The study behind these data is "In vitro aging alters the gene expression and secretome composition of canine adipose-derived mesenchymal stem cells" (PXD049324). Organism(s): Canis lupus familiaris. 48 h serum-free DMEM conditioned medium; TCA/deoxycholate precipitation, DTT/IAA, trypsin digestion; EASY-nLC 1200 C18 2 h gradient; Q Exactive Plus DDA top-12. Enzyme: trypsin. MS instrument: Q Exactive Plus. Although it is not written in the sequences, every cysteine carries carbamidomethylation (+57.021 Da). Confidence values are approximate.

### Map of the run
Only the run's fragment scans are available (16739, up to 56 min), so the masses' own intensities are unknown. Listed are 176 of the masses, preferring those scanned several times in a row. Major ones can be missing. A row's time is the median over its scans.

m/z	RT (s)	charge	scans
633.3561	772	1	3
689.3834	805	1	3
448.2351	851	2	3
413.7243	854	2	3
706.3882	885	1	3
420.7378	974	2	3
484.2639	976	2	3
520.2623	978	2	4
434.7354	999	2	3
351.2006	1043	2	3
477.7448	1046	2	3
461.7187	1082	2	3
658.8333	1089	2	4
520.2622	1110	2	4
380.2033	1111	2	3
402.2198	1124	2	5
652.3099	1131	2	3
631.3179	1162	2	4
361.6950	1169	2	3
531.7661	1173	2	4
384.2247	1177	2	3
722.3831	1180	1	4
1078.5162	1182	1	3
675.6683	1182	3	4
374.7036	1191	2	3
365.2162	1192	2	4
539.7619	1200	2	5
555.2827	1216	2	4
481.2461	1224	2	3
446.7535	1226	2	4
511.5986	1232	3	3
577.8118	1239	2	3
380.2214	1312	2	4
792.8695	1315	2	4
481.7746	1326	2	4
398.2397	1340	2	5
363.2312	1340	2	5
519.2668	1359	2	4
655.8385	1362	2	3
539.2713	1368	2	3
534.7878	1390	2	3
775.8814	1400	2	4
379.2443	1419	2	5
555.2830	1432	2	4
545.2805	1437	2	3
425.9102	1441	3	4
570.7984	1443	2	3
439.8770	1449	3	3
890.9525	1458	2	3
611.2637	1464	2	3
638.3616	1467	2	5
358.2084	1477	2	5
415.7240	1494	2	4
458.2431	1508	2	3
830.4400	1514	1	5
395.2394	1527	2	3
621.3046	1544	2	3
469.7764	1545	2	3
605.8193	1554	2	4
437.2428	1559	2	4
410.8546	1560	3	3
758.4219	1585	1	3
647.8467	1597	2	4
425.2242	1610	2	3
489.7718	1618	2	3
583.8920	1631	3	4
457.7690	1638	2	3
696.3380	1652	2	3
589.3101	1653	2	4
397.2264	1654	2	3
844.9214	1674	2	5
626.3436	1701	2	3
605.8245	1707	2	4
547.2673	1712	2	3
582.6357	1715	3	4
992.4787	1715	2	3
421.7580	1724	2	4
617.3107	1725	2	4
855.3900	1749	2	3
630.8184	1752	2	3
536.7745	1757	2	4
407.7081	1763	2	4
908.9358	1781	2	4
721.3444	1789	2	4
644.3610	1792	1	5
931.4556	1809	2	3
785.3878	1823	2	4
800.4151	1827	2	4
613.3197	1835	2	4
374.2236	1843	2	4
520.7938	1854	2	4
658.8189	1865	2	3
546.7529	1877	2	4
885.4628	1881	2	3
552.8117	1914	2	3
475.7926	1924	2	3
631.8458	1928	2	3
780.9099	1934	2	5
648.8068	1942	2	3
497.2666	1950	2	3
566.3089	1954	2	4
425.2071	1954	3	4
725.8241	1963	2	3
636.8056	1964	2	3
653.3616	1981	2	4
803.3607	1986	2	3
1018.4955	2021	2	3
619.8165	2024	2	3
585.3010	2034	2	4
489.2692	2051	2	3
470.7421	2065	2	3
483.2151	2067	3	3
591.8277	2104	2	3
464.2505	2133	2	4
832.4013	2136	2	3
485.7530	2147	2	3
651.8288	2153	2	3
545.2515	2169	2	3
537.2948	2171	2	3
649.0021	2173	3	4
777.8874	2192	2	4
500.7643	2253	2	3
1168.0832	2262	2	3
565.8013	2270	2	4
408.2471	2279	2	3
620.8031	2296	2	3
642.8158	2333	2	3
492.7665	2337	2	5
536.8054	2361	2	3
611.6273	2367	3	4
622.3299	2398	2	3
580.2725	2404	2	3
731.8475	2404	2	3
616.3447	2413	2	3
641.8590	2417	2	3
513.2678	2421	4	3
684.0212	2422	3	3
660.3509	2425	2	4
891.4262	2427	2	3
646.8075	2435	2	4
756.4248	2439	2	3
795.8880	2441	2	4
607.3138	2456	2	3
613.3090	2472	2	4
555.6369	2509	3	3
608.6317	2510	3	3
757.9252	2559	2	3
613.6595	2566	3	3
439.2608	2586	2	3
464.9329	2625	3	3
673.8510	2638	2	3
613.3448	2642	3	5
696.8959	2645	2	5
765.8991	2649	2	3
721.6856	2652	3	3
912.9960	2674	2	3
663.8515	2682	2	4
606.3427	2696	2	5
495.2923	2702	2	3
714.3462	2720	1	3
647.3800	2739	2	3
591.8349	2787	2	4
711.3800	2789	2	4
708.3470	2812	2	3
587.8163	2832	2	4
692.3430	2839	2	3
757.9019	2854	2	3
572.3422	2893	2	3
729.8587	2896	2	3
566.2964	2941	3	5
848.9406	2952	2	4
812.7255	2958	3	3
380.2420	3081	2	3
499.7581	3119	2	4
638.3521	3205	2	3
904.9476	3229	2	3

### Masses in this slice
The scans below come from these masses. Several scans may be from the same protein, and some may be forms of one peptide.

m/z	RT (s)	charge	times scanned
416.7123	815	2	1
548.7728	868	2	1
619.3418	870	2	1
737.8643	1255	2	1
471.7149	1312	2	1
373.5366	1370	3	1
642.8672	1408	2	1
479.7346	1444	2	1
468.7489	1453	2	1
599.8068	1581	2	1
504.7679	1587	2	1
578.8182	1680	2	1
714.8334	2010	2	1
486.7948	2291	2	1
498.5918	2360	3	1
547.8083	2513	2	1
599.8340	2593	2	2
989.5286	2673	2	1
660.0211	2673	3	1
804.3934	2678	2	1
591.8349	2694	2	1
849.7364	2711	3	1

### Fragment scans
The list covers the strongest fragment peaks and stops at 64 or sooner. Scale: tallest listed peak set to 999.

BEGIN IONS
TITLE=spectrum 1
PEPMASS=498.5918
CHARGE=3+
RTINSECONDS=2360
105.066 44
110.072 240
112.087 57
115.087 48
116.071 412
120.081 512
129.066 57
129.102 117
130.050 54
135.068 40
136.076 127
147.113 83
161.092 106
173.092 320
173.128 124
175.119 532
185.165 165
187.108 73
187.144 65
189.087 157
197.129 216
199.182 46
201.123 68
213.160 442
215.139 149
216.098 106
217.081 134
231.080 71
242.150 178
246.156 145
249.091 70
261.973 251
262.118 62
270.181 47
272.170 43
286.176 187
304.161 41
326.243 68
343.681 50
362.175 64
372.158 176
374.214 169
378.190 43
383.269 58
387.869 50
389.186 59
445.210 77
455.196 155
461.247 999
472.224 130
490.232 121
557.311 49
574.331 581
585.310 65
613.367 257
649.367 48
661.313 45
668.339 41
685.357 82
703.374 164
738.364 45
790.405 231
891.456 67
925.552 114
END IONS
Ranking:
* QLM(+15.99)TLTSELSQAR	99%
Peak assignments: R-17 immonium at 112.087, y(1) at 175.119, b(2) at 242.150, y(2) at 246.156, y(6)-17^2+ at 343.681, internal LM(+15.99)T at 362.175, b(3)-17 at 372.158, y(3) at 374.214, b(3) at 389.186, y(4) at 461.247, b(4)-18 at 472.224, b(4) at 490.232, y(5) at 574.331, b(5)-18 at 585.310, y(6)-18 at 685.357, y(6) at 703.374, y(7) at 790.405, y(8) at 891.456

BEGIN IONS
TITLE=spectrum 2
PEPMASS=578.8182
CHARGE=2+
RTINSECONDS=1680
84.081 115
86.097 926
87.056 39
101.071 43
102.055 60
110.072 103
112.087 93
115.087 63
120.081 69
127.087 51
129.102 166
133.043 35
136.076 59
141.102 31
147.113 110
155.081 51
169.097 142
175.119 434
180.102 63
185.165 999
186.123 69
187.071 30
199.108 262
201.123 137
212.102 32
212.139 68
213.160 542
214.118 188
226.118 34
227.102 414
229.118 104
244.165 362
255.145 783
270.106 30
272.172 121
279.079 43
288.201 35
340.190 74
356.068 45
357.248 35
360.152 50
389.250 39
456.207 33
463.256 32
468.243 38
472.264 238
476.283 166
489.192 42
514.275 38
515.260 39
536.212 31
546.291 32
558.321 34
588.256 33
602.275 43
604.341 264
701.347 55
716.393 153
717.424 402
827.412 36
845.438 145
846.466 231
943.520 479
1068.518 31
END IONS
Ranking:
* VNPEIQSTLR	99%
Peak assignments: L/I immonium at 86.097, N immonium at 87.056, Q immonium at 101.071, E immonium at 102.055, R-17 immonium at 112.087, y(1) at 175.119, a(2) at 186.123, b(2) at 214.118, y(2) at 288.201, y(3) at 389.250, y(8)-18^2+ at 463.256, internal PEIQ at 468.243, y(8)^2+ at 472.264, y(4) at 476.283, y(5) at 604.341, y(6) at 717.424, y(7) at 846.466, y(8) at 943.520
Looks chimeric with: VIVESASNIPK [z=2] - y(1) at 147.113, b(2) at 213.160, y(2) at 244.165, y(3) at 357.248, y(5) at 558.321, y(7) at 716.393, y(8) at 845.438

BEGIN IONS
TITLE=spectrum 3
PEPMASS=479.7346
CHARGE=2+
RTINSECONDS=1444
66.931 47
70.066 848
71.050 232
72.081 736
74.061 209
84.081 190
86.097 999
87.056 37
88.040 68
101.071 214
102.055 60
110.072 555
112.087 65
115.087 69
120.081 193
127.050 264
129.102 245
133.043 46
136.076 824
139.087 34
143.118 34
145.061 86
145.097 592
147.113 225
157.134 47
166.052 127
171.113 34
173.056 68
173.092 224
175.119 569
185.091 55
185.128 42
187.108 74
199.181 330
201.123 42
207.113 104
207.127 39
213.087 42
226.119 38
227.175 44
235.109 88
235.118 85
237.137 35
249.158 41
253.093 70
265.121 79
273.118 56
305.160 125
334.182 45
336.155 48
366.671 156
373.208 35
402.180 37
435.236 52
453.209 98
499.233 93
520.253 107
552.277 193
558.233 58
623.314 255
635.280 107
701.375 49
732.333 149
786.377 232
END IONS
Ranking:
* TAYAVYDR	99%
Peak assignments: V immonium at 72.081, a(1) at 74.061, D immonium at 88.040, R-17 immonium at 112.087, Y immonium at 136.076, a(2) at 145.097, b(2) at 173.092, y(1) at 175.119, y(2)-17 at 273.118, b(3) at 336.155, y(3) at 453.209, y(4) at 552.277, y(5) at 623.314, y(6) at 786.377

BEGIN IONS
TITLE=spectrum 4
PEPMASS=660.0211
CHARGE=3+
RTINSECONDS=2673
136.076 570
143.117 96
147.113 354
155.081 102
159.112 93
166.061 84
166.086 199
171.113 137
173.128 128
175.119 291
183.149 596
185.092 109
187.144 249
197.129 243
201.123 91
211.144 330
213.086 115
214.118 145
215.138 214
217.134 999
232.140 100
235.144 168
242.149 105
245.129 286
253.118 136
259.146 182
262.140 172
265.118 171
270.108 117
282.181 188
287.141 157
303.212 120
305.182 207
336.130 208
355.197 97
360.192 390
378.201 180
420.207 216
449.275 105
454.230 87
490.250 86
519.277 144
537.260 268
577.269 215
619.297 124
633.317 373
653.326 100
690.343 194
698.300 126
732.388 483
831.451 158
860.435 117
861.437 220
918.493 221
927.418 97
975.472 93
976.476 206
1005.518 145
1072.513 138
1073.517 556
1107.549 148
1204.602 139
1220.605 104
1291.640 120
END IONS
Ranking:
* ITYVPIAGGTSSVVNVDGTK	99%
Peak assignments: Y immonium at 136.076, y(1) at 147.113, a(2) at 187.144, b(2)-18 at 197.129, b(2) at 215.138, internal IAG at 242.149, internal PIA at 282.181, y(3) at 305.182, b(3)-18 at 360.192, b(3) at 378.201, y(4) at 420.207, y(5) at 519.277, y(6) at 633.317, y(7) at 732.388, y(8) at 831.451, y(9) at 918.493, y(10) at 1005.518, y(13) at 1220.605, y(14) at 1291.640

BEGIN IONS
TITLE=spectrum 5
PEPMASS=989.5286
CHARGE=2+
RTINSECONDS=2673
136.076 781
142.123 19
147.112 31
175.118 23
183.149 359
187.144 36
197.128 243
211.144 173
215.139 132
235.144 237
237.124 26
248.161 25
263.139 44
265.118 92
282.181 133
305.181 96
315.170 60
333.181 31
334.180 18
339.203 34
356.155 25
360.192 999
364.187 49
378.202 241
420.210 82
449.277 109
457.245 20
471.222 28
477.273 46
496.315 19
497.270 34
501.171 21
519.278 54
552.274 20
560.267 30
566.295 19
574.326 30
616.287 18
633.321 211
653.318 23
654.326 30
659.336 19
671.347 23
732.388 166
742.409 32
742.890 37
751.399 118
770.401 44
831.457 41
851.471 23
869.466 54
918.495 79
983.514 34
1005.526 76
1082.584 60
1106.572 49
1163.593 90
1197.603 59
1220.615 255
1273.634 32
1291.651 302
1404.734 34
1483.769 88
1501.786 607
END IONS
Same neutral mass as scan 4, in a different charge state and at about the same time. Recurring here: scan 4's y(5), y(6), y(7), y(8), y(9), y(10), y(13) and y(14).
Ranking:
* ITYVPIAGGTSSVVNVDGTK	99%
Peak assignments: Y immonium at 136.076, y(1) at 147.112, internal PI-28 at 183.149, a(2) at 187.144, b(2)-18 at 197.128, internal PI at 211.144, b(2) at 215.139, internal YV-28 at 235.144, internal TY-28 at 237.124, y(2) at 248.161, internal YV at 263.139, internal TY at 265.118, internal PIA at 282.181, y(3) at 305.181, internal PIAG at 339.203, b(3)-18 at 360.192, internal TYV at 364.187, b(3) at 378.202, y(4) at 420.210, a(4) at 449.277, b(4) at 477.273, internal PIAGGT at 497.270, y(5) at 519.278, b(5) at 574.326, y(6)-17 at 616.287, y(6) at 633.321, y(7) at 732.388, y(16)-17^2+ at 742.890, y(16)^2+ at 751.399, y(8) at 831.457, y(9) at 918.495, y(10) at 1005.526, y(11) at 1106.572, y(12) at 1163.593, y(13) at 1220.615, y(14)-18 at 1273.634, y(14) at 1291.651, y(15) at 1404.734, y(16)-18 at 1483.769, y(16) at 1501.786

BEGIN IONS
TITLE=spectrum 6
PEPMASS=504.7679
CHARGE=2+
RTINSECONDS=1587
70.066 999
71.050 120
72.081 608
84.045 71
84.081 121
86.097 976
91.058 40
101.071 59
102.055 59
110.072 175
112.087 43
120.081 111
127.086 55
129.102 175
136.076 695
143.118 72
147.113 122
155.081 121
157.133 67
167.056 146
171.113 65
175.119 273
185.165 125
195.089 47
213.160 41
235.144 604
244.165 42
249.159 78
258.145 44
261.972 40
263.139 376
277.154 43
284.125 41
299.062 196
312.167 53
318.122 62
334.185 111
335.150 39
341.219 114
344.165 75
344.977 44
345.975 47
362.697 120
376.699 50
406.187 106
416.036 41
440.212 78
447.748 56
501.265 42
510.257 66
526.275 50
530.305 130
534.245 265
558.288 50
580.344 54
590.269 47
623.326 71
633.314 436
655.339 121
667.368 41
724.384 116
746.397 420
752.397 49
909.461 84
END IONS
Ranking:
* VYIVQACR	99%
Peak assignments: V immonium at 72.081, Q-17 immonium at 84.045, L/I immonium at 86.097, Q immonium at 101.071, R-17 immonium at 112.087, Y immonium at 136.076, y(1) at 175.119, internal IV-28 at 185.165, internal IV at 213.160, a(2) at 235.144, internal YI-28 at 249.159, b(2) at 263.139, internal YI at 277.154, y(2)-17 at 318.122, y(2) at 335.150, y(3) at 406.187, y(4) at 534.245, y(5) at 633.314, y(6) at 746.397, y(7) at 909.461
Looks chimeric with: LGLGHNQIR [z=2] - b(2) at 171.113, b(4) at 341.219, y(4) at 530.305, y(5) at 667.368, y(6) at 724.384

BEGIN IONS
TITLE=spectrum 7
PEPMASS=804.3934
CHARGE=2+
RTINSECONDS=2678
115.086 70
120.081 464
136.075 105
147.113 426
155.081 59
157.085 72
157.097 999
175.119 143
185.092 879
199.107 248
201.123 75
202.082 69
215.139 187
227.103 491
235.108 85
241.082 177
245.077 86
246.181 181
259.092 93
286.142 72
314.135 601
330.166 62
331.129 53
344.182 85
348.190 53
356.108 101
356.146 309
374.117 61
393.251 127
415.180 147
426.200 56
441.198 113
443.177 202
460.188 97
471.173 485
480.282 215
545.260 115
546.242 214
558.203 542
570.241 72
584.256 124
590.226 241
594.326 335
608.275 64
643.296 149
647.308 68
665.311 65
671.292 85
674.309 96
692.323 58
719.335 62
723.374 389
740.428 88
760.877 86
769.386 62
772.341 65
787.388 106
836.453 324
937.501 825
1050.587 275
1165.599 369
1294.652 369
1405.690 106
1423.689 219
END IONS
Ranking:
* SPEEDITLENSFVK	99%
Peak assignments: F immonium at 120.081, y(1) at 147.113, a(2) at 157.097, b(2) at 185.092, internal PE-28 at 199.107, internal NS at 202.082, internal IT at 215.139, internal PE at 227.103, internal SF at 235.108, internal EE-18 at 241.082, internal ED at 245.077, y(2) at 246.181, internal EE at 259.092, a(3) at 286.142, b(3) at 314.135, internal DIT at 330.166, internal TLE at 344.182, internal EED-18 at 356.108, internal PEE at 356.146, internal EED at 374.117, y(3) at 393.251, a(4) at 415.180, b(4) at 443.177, internal PEED at 471.173, y(4) at 480.282, b(5) at 558.203, internal PEEDI at 584.256, y(5) at 594.326, a(6) at 643.296, b(6) at 671.292, y(6) at 723.374, y(13)^2+ at 760.877, b(7) at 772.341, y(7) at 836.453, y(8) at 937.501, y(9) at 1050.587, y(10) at 1165.599, y(11) at 1294.652, y(12)-18 at 1405.690, y(12) at 1423.689

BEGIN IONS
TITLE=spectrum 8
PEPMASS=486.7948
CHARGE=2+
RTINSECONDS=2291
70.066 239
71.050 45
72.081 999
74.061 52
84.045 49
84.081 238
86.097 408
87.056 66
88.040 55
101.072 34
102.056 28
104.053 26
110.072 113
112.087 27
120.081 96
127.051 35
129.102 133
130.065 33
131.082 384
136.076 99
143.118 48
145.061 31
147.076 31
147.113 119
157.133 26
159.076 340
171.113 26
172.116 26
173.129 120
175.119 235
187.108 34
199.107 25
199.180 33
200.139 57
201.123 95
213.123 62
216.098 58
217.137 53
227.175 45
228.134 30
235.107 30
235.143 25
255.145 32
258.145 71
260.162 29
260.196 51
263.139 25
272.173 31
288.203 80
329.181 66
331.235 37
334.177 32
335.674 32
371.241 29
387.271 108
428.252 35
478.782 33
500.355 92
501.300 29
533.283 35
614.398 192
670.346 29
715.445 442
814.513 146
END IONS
Ranking:
* SAVTNLVLR	99%
Peak assignments: V immonium at 72.081, T immonium at 74.061, L/I immonium at 86.097, N immonium at 87.056, R-17 immonium at 112.087, a(2) at 131.082, internal AV-28 at 143.118, b(2) at 159.076, internal AV at 171.113, internal VT-28 at 173.129, y(1) at 175.119, internal NL-28 at 200.139, internal VT at 201.123, internal TN at 216.098, internal NL at 228.134, b(3) at 258.145, y(2) at 288.203, internal TNL at 329.181, y(3) at 387.271, internal VTNL at 428.252, y(4) at 500.355, y(5) at 614.398, y(6) at 715.445, y(7) at 814.513

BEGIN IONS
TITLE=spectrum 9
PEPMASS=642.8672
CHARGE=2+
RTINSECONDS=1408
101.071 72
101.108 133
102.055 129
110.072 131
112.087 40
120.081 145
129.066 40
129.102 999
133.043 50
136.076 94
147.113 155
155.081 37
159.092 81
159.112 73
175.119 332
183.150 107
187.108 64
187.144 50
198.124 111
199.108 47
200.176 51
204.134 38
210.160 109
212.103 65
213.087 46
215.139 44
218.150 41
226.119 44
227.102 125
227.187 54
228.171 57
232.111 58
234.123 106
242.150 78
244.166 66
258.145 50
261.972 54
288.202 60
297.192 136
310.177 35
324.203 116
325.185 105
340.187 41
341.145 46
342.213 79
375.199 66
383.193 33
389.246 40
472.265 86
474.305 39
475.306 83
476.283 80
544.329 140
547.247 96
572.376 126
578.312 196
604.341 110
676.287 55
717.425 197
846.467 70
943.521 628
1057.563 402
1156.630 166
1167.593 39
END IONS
Relative to scan 2, this peptide measures about 128.10 Da heavier. The peaks in common include that scan's y(2), y(3), y(4), y(5), y(6), y(7), y(8) and y(8)^2+. Shifted by that mass: scan 2's b(2) to 342.213 (b(3) here).
Ranking:
* KVNPEIQSTLR	99%
Peak assignments: Q immonium at 101.071, a(1) at 101.108, E immonium at 102.055, R-17 immonium at 112.087, y(1) at 175.119, a(2) at 200.176, b(2)-18 at 210.160, b(2) at 228.171, y(2) at 288.202, b(3)-18 at 324.203, b(3)-17 at 325.185, internal PEI at 340.187, internal NPE at 341.145, b(3) at 342.213, y(3) at 389.246, y(8)^2+ at 472.265, y(4) at 476.283, y(5) at 604.341, y(6) at 717.425, y(7) at 846.467, y(8) at 943.521, y(9) at 1057.563, y(10) at 1156.630

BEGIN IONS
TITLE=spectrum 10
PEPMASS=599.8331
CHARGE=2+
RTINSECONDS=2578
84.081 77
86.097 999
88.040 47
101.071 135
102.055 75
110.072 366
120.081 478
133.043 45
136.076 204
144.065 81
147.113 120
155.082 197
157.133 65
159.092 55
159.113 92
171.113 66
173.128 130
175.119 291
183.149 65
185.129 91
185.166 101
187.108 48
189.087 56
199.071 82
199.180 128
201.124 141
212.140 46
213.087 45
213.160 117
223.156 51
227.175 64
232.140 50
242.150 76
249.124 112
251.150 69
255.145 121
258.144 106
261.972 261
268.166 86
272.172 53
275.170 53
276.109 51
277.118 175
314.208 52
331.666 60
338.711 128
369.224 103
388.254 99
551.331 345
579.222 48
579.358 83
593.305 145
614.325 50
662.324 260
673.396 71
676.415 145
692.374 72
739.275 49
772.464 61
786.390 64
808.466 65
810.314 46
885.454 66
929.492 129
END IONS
Ranking:
* LGVPGLPGYP(+15.99)GR	20%
* LGVPGLP(+15.99)GYPGR	20%
Too few site-determining ions to place the modification firmly.
Peak assignments (top candidate): L/I immonium at 86.097, Y immonium at 136.076, b(2) at 171.113, y(1) at 175.119, y(2) at 232.140, internal PGL at 268.166, y(6)^2+ at 331.666, y(6) at 662.324, b(8)-18 at 673.396, y(9) at 929.492

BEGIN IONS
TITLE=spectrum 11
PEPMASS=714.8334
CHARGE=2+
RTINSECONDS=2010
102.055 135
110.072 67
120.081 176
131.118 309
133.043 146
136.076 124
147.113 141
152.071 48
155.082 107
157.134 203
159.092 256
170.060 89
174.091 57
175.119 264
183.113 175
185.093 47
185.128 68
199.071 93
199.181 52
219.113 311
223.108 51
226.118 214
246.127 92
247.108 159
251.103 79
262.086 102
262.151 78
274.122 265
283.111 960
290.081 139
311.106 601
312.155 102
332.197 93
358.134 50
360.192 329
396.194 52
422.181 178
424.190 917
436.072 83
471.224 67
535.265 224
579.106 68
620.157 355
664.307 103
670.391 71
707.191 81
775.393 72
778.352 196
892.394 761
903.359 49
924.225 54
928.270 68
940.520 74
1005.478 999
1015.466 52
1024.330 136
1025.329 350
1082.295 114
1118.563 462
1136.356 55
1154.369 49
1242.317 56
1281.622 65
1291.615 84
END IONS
Ranking:
* M(+15.99)YIINNEICSR	99%
Peak assignments: E immonium at 102.055, C(cam) immonium at 133.043, Y immonium at 136.076, y(1) at 175.119, internal IC-28 at 246.127, b(2)-64 at 247.108, y(2) at 262.151, internal IC at 274.122, a(2) at 283.111, b(2) at 311.106, internal NNE at 358.134, b(3)-64 at 360.192, a(3) at 396.194, y(3) at 422.181, b(3) at 424.190, y(4) at 535.265, y(5) at 664.307, y(6) at 778.352, y(7) at 892.394, y(8) at 1005.478, y(9) at 1118.563, y(10) at 1281.622

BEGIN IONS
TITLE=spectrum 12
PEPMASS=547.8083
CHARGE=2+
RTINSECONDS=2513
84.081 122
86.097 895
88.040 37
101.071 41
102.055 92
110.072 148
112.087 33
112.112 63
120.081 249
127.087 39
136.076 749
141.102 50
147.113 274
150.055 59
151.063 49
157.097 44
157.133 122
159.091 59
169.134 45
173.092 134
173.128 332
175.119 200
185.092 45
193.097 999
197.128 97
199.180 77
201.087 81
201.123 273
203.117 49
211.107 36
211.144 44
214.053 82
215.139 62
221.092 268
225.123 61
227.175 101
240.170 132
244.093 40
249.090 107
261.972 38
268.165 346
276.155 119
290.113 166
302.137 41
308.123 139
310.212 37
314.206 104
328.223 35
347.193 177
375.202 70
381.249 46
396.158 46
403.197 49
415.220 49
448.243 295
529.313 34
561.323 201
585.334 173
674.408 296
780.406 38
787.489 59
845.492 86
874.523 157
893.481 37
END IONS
Ranking:
* GYSILLTAEK	99%
Peak assignments: K-17 immonium at 84.081, L/I immonium at 86.097, E immonium at 102.055, Y immonium at 136.076, y(1) at 147.113, internal TA at 173.092, internal SI-28 at 173.128, a(2) at 193.097, internal LT-18 at 197.128, internal IL-28 at 199.180, internal AE at 201.087, internal SI at 201.123, internal LT at 215.139, b(2) at 221.092, internal IL at 227.175, y(2) at 276.155, b(3)-18 at 290.113, internal TAE at 302.137, b(3) at 308.123, internal LLT-18 at 310.212, internal SIL at 314.206, internal LLT at 328.223, y(3) at 347.193, b(4)-18 at 403.197, internal LTAE at 415.220, y(4) at 448.243, y(5) at 561.323, y(6) at 674.408, y(7) at 787.489, y(8) at 874.523

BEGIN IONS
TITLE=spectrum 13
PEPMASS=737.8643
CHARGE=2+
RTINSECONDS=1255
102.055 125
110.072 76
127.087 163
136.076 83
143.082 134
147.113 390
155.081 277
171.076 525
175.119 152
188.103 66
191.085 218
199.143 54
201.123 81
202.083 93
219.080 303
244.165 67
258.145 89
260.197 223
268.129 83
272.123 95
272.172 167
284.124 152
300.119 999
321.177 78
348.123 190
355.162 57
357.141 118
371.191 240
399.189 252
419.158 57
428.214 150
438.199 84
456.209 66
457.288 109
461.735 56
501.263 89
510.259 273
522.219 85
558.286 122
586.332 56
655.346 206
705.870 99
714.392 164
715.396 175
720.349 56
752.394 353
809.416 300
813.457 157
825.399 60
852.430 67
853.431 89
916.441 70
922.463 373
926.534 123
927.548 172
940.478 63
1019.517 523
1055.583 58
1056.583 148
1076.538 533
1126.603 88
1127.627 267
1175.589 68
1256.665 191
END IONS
Ranking:
* M(+15.99)AEAELVQEGKPR selected as M+1	25%
Peak assignments: E immonium at 102.055, b(2)-64 at 155.081, y(1) at 175.119, a(2) at 191.085, b(2) at 219.080, y(2) at 272.172, b(3)-64 at 284.124, b(3) at 348.123, b(4)-64 at 355.162, b(4) at 419.158, y(4) at 457.288, y(5) at 586.332, y(12)-17^2+ at 655.346, y(6) at 714.392, y(6) 13C at 715.396, y(7) at 813.457, y(8) at 926.534, y(9) at 1055.583, y(9) 13C at 1056.583

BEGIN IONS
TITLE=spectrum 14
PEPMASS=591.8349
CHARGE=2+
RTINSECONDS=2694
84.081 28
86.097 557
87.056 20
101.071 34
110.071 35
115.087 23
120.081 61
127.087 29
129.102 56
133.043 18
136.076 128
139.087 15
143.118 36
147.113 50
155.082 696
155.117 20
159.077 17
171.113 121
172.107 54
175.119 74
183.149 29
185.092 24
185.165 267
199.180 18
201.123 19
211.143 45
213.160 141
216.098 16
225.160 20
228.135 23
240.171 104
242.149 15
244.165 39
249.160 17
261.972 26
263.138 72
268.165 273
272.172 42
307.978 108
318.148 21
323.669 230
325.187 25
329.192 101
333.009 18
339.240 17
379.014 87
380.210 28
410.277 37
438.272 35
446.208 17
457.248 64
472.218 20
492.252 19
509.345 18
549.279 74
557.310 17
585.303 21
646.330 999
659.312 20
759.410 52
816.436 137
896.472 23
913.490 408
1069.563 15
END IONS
Ranking:
* LGVPGLPGYPGR	98%
Peak assignments: L/I immonium at 86.097, internal PG-28 at 127.087, Y immonium at 136.076, a(2) at 143.118, internal PG at 155.082, b(2) at 171.113, y(1) at 175.119, internal LP-28 at 183.149, internal LP at 211.143, internal PGL at 268.165, y(6)^2+ at 323.669, internal GLPG at 325.187, y(3) at 329.192, y(7)^2+ at 380.210, y(9)^2+ at 457.248, internal PGYPG at 472.218, y(4) at 492.252, y(5) at 549.279, internal PGLPGY at 585.303, y(6) at 646.330, y(7) at 759.410, y(8) at 816.436, y(9)-17 at 896.472, y(9) at 913.490

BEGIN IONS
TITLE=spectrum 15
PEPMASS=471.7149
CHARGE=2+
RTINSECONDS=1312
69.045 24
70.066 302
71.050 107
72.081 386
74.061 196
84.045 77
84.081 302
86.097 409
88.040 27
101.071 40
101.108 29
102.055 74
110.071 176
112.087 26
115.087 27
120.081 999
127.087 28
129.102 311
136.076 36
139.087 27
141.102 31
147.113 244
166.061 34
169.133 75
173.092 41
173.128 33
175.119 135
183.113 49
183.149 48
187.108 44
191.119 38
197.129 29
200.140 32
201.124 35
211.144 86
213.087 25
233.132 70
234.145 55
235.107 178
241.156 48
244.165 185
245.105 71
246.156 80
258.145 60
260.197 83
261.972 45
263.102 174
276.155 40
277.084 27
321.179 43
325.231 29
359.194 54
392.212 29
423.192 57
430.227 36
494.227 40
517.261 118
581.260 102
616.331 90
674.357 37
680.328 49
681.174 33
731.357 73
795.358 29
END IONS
Ranking:
* FDVSAM(+15.99)EK	99%
Peak assignments: V immonium at 72.081, E-18 immonium at 84.045, K-17 immonium at 84.081, D immonium at 88.040, K immonium at 101.108, E immonium at 102.055, F immonium at 120.081, y(1)-18 at 129.102, y(1) at 147.113, a(2) at 235.107, y(2)-18 at 258.145, b(2) at 263.102, y(2) at 276.155, y(3)-64 at 359.194, y(3) at 423.192, y(4)-64 at 430.227, y(4) at 494.227, y(5)-64 at 517.261, y(5) at 581.260, y(6)-64 at 616.331, y(6) at 680.328, y(7)-64 at 731.357, y(7) at 795.358

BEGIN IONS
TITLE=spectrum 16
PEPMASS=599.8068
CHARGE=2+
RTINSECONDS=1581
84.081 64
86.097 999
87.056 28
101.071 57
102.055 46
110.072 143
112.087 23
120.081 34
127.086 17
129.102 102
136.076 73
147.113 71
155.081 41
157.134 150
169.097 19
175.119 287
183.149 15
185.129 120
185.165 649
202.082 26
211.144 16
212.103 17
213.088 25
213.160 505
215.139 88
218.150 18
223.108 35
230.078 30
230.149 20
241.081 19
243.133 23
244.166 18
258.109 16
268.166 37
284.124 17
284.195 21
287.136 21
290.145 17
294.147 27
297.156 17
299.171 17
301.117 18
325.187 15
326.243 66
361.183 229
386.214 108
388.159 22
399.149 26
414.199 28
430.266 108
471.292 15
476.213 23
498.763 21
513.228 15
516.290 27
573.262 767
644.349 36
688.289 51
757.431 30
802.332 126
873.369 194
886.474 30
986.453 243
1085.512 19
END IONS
Ranking:
* IVLANDPDADR	99%
Peak assignments: L/I immonium at 86.097, N immonium at 87.056, R-17 immonium at 112.087, internal LA-28 at 157.134, y(1) at 175.119, internal LA at 185.129, a(2) at 185.165, internal ND-28 at 202.082, internal DP at 213.088, b(2) at 213.160, internal ND at 230.078, internal PDA at 284.124, internal VLA at 284.195, y(5)^2+ at 287.136, y(2) at 290.145, internal LAN at 299.171, b(3) at 326.243, y(3) at 361.183, internal DPDA at 399.149, internal LAND at 414.199, y(4) at 476.213, y(5) at 573.262, y(6) at 688.289, y(7) at 802.332, y(8) at 873.369, y(9) at 986.453, y(10) at 1085.512

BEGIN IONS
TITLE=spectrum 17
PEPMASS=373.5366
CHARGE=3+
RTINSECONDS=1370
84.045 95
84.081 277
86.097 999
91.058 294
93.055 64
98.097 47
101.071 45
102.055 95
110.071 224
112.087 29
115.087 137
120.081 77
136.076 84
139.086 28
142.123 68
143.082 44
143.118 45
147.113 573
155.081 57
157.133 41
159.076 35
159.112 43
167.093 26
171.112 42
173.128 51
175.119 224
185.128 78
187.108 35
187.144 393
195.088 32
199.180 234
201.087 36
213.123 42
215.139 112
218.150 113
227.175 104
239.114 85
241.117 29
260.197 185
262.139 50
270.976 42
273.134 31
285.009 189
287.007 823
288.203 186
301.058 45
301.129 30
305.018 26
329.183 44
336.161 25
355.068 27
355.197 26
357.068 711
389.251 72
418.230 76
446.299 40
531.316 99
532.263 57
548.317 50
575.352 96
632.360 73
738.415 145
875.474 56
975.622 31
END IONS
Ranking:
* AATHYSVTIR	99%
Peak assignments: L/I immonium at 86.097, H immonium at 110.071, R-17 immonium at 112.087, a(2) at 115.087, Y immonium at 136.076, b(2) at 143.082, y(1) at 175.119, y(2) at 288.203, y(3) at 389.251, y(5) at 575.352, y(6) at 738.415, y(7) at 875.474

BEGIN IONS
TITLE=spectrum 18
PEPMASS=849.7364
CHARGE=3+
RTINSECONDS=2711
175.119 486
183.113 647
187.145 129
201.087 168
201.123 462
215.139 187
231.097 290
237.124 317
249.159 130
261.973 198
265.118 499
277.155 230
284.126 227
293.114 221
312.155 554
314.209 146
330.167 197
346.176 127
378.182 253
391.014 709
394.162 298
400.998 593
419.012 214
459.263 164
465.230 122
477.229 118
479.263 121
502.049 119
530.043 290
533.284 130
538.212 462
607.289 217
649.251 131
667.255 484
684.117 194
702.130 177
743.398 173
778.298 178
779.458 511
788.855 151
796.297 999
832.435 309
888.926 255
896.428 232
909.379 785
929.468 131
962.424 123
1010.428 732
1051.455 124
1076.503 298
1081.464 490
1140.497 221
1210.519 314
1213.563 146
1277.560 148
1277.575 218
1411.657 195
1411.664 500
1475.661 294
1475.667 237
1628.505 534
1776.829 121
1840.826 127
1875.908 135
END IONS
Ranking:
* VTEYLVTYTPTHEDGLEM(+15.99)QFR selected as M+2	90%
Peak assignments: y(1) at 175.119, b(2)-18 at 183.113, b(2) at 201.123, b(3)-18 at 312.155, b(3) at 330.167, y(4)-64 at 533.284, y(13)^2+ at 788.855, y(7)-64 at 832.435, y(7) at 896.428, y(9)-64 at 1076.503, y(9) at 1140.497, y(10)-64 at 1213.563, y(10) at 1277.560, y(12)-64 at 1411.664, y(12) at 1475.661, y(15)-64 at 1776.829, y(15) at 1840.826

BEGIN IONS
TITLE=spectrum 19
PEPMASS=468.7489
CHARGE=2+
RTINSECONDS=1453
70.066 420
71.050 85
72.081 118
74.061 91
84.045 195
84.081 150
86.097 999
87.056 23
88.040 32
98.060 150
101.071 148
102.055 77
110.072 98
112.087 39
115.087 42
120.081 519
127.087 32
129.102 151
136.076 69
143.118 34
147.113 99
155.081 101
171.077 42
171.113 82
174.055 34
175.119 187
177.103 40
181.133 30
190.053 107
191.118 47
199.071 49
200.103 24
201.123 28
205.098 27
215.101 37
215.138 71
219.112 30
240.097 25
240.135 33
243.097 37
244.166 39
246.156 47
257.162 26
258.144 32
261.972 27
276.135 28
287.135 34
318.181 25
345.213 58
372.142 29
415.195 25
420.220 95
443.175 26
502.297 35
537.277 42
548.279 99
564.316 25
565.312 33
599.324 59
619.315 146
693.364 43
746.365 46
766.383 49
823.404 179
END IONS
Ranking:
* IGFAQSTGR	99%
Peak assignments: T immonium at 74.061, Q-17 immonium at 84.045, L/I immonium at 86.097, Q immonium at 101.071, R-17 immonium at 112.087, F immonium at 120.081, a(2) at 143.118, b(2) at 171.113, y(1) at 175.119, internal GF-28 at 177.103, internal FA-28 at 191.118, internal AQ at 200.103, internal GF at 205.098, internal FA at 219.112, internal GFA at 276.135, internal AQS at 287.135, b(3) at 318.181, y(4) at 420.220, y(5) at 548.279, y(6) at 619.315, y(7) at 766.383, y(8) at 823.404

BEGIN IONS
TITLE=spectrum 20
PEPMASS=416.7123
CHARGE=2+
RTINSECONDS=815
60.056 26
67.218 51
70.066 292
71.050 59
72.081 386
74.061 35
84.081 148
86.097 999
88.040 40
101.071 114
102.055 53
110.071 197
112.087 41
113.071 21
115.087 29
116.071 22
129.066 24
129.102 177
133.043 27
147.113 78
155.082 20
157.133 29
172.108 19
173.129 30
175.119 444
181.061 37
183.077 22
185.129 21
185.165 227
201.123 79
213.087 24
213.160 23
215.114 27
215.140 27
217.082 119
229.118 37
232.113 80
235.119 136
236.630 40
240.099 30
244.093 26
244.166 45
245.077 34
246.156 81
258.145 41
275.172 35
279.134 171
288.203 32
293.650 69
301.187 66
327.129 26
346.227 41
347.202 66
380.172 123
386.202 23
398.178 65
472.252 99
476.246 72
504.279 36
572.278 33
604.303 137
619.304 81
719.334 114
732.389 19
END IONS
Ranking:
* LDQETAR	99%
Peak assignments: T immonium at 74.061, L/I immonium at 86.097, D immonium at 88.040, Q immonium at 101.071, E immonium at 102.055, R-17 immonium at 112.087, y(1) at 175.119, a(2) at 201.123, b(2) at 229.118, y(2) at 246.156, y(5)-18^2+ at 293.650, y(3) at 347.202, y(4) at 476.246, y(5) at 604.303, y(6) at 719.334

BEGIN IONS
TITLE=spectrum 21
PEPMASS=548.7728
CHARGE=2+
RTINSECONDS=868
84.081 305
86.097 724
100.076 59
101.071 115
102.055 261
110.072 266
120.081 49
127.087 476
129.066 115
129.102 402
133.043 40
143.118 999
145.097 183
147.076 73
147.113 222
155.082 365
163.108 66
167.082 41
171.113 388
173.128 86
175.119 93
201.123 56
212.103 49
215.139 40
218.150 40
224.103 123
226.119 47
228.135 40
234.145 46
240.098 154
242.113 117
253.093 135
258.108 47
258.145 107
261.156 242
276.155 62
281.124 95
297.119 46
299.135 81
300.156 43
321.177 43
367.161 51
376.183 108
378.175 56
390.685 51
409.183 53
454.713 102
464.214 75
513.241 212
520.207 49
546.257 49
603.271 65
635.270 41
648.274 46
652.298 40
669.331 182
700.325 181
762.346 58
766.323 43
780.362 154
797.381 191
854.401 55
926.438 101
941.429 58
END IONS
Ranking:
* GLEQGVHDNK	99%
Peak assignments: K-17 immonium at 84.081, L/I immonium at 86.097, Q immonium at 101.071, E immonium at 102.055, H immonium at 110.072, y(1)-18 at 129.102, a(2) at 143.118, y(1) at 147.113, b(2) at 171.113, internal EQ-18 at 240.098, internal HD at 253.093, internal EQ at 258.108, y(2) at 261.156, b(3) at 300.156, y(3) at 376.183, y(7)-17^2+ at 390.685, internal GVHD at 409.183, y(8)-18^2+ at 454.713, y(4) at 513.241, y(6) at 669.331, y(7)-17 at 780.362, y(8) at 926.438

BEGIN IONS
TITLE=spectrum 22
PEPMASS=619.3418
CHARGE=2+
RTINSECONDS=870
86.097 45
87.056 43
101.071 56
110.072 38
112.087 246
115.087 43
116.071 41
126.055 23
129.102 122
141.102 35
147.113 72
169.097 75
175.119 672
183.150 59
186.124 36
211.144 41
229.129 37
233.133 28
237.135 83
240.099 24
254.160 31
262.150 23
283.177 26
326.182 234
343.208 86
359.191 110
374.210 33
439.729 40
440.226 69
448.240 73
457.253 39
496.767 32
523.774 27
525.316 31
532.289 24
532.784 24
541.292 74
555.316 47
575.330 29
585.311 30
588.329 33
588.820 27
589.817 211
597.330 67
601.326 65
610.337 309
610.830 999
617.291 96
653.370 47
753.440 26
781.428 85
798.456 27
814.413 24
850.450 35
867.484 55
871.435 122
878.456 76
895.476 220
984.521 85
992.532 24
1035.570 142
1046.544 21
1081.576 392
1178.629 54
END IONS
Ranking:
* RPLGTQQNPAR	99%
Peak assignments: L/I immonium at 86.097, N immonium at 87.056, Q immonium at 101.071, R-17 immonium at 112.087, internal PA-28 at 141.102, internal PA at 169.097, y(1) at 175.119, internal PL-28 at 183.150, internal PL at 211.144, y(2)-17 at 229.129, b(2)-17 at 237.135, b(2) at 254.160, y(3)-17 at 326.182, y(3) at 343.208, b(8)-17^2+ at 439.729, y(4)-17 at 440.226, b(8)^2+ at 448.240, y(4) at 457.253, b(9)^2+ at 496.767, b(10)-17^2+ at 523.774, b(5) at 525.316, b(10)^2+ at 532.289, y(10)-17^2+ at 532.784, y(10)^2+ at 541.292, y(5) at 585.311, prec-18^2+ at 610.337, prec-17^2+ at 610.830, b(6) at 653.370, a(7) at 753.440, b(7) at 781.428, y(7) at 814.413, a(8) at 867.484, y(8) at 871.435, b(8)-17 at 878.456, b(8) at 895.476, y(9) at 984.521, b(9) at 992.532, b(10)-17 at 1046.544, y(10) at 1081.576

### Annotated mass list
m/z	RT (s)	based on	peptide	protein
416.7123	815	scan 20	LDQETAR	PGM2
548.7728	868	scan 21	GLEQGVHDNK	mannosyl-oligosaccharide 1,3-1,6-alpha-mannosidase (A0A8C0S692)
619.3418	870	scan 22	RPLGTQQNPAR	Fibrillar collagen NC1 domain-containing protein (A0A8C0P7S8)
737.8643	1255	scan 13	M(+15.99)AEAELVQEGKPR selected as M+1 (only a guess)	CASP14, if the peptide is right
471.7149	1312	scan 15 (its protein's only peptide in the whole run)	FDVSAM(+15.99)EK	TGFB2 (rests on one peptide)
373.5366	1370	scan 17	AATHYSVTIR	TNC
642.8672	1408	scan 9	KVNPEIQSTLR	CASP14
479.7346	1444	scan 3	TAYAVYDR	TNC
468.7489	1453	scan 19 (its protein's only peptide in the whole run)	IGFAQSTGR	CDON (rests on one peptide)
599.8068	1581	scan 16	IVLANDPDADR	PGM2
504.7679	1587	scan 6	VYIVQACR	CASP14
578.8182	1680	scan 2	VNPEIQSTLR	CASP14
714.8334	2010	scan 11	M(+15.99)YIINNEICSR	MFAP5
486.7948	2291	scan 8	SAVTNLVLR	Olfactomedin like 1 (A0A8C0NBA1)
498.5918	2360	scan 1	QLM(+15.99)TLTSELSQAR	EZR
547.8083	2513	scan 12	GYSILLTAEK	TNC
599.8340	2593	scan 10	LGVPGLPGYP(+15.99)GR (only a guess)	Fibrillar collagen NC1 domain-containing protein (A0A8C0P7S8), if the peptide is right
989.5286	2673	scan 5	ITYVPIAGGTSSVVNVDGTK	TNC
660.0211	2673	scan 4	ITYVPIAGGTSSVVNVDGTK	TNC
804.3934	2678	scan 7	SPEEDITLENSFVK	mannosyl-oligosaccharide 1,3-1,6-alpha-mannosidase (A0A8C0S692)
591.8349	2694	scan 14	LGVPGLPGYPGR	Fibrillar collagen NC1 domain-containing protein (A0A8C0P7S8)
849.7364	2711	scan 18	VTEYLVTYTPTHEDGLEM(+15.99)QFR selected as M+2	TNC

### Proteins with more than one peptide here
- Scans 2, 6 and 9: 3 peptides of Caspase-14 (CASP14, A0A8C0PRY4). These scans cover residues 126-133 and 226-236 of its 242 residues. Scan 13 may belong here too.
- Scans 3, 4, 5, 12, 17 and 18: 5 peptides of Tenascin (TNC, A0A8I3NFV4). These scans cover residues 649-669, 1048-1057, 1227-1236, 1925-1944 and 2265-2272 of its 2384 residues.
- Scans 7 and 21: 2 peptides of mannosyl-oligosaccharide 1,3-1,6-alpha-mannosidase (A0A8C0S692). These scans cover residues 925-938 and 1137-1146 of its 1317 residues.
- Scans 14 and 22: 2 peptides of Fibrillar collagen NC1 domain-containing protein (A0A8C0P7S8). These scans cover residues 869-880 and 1629-1639 of its 1840 residues. Scan 10 may belong here too.
- Scans 16 and 20: 2 peptides of Phosphopentomutase (PGM2, A0A8C0PRW0). These scans cover residues 18-24 and 320-330 of its 615 residues.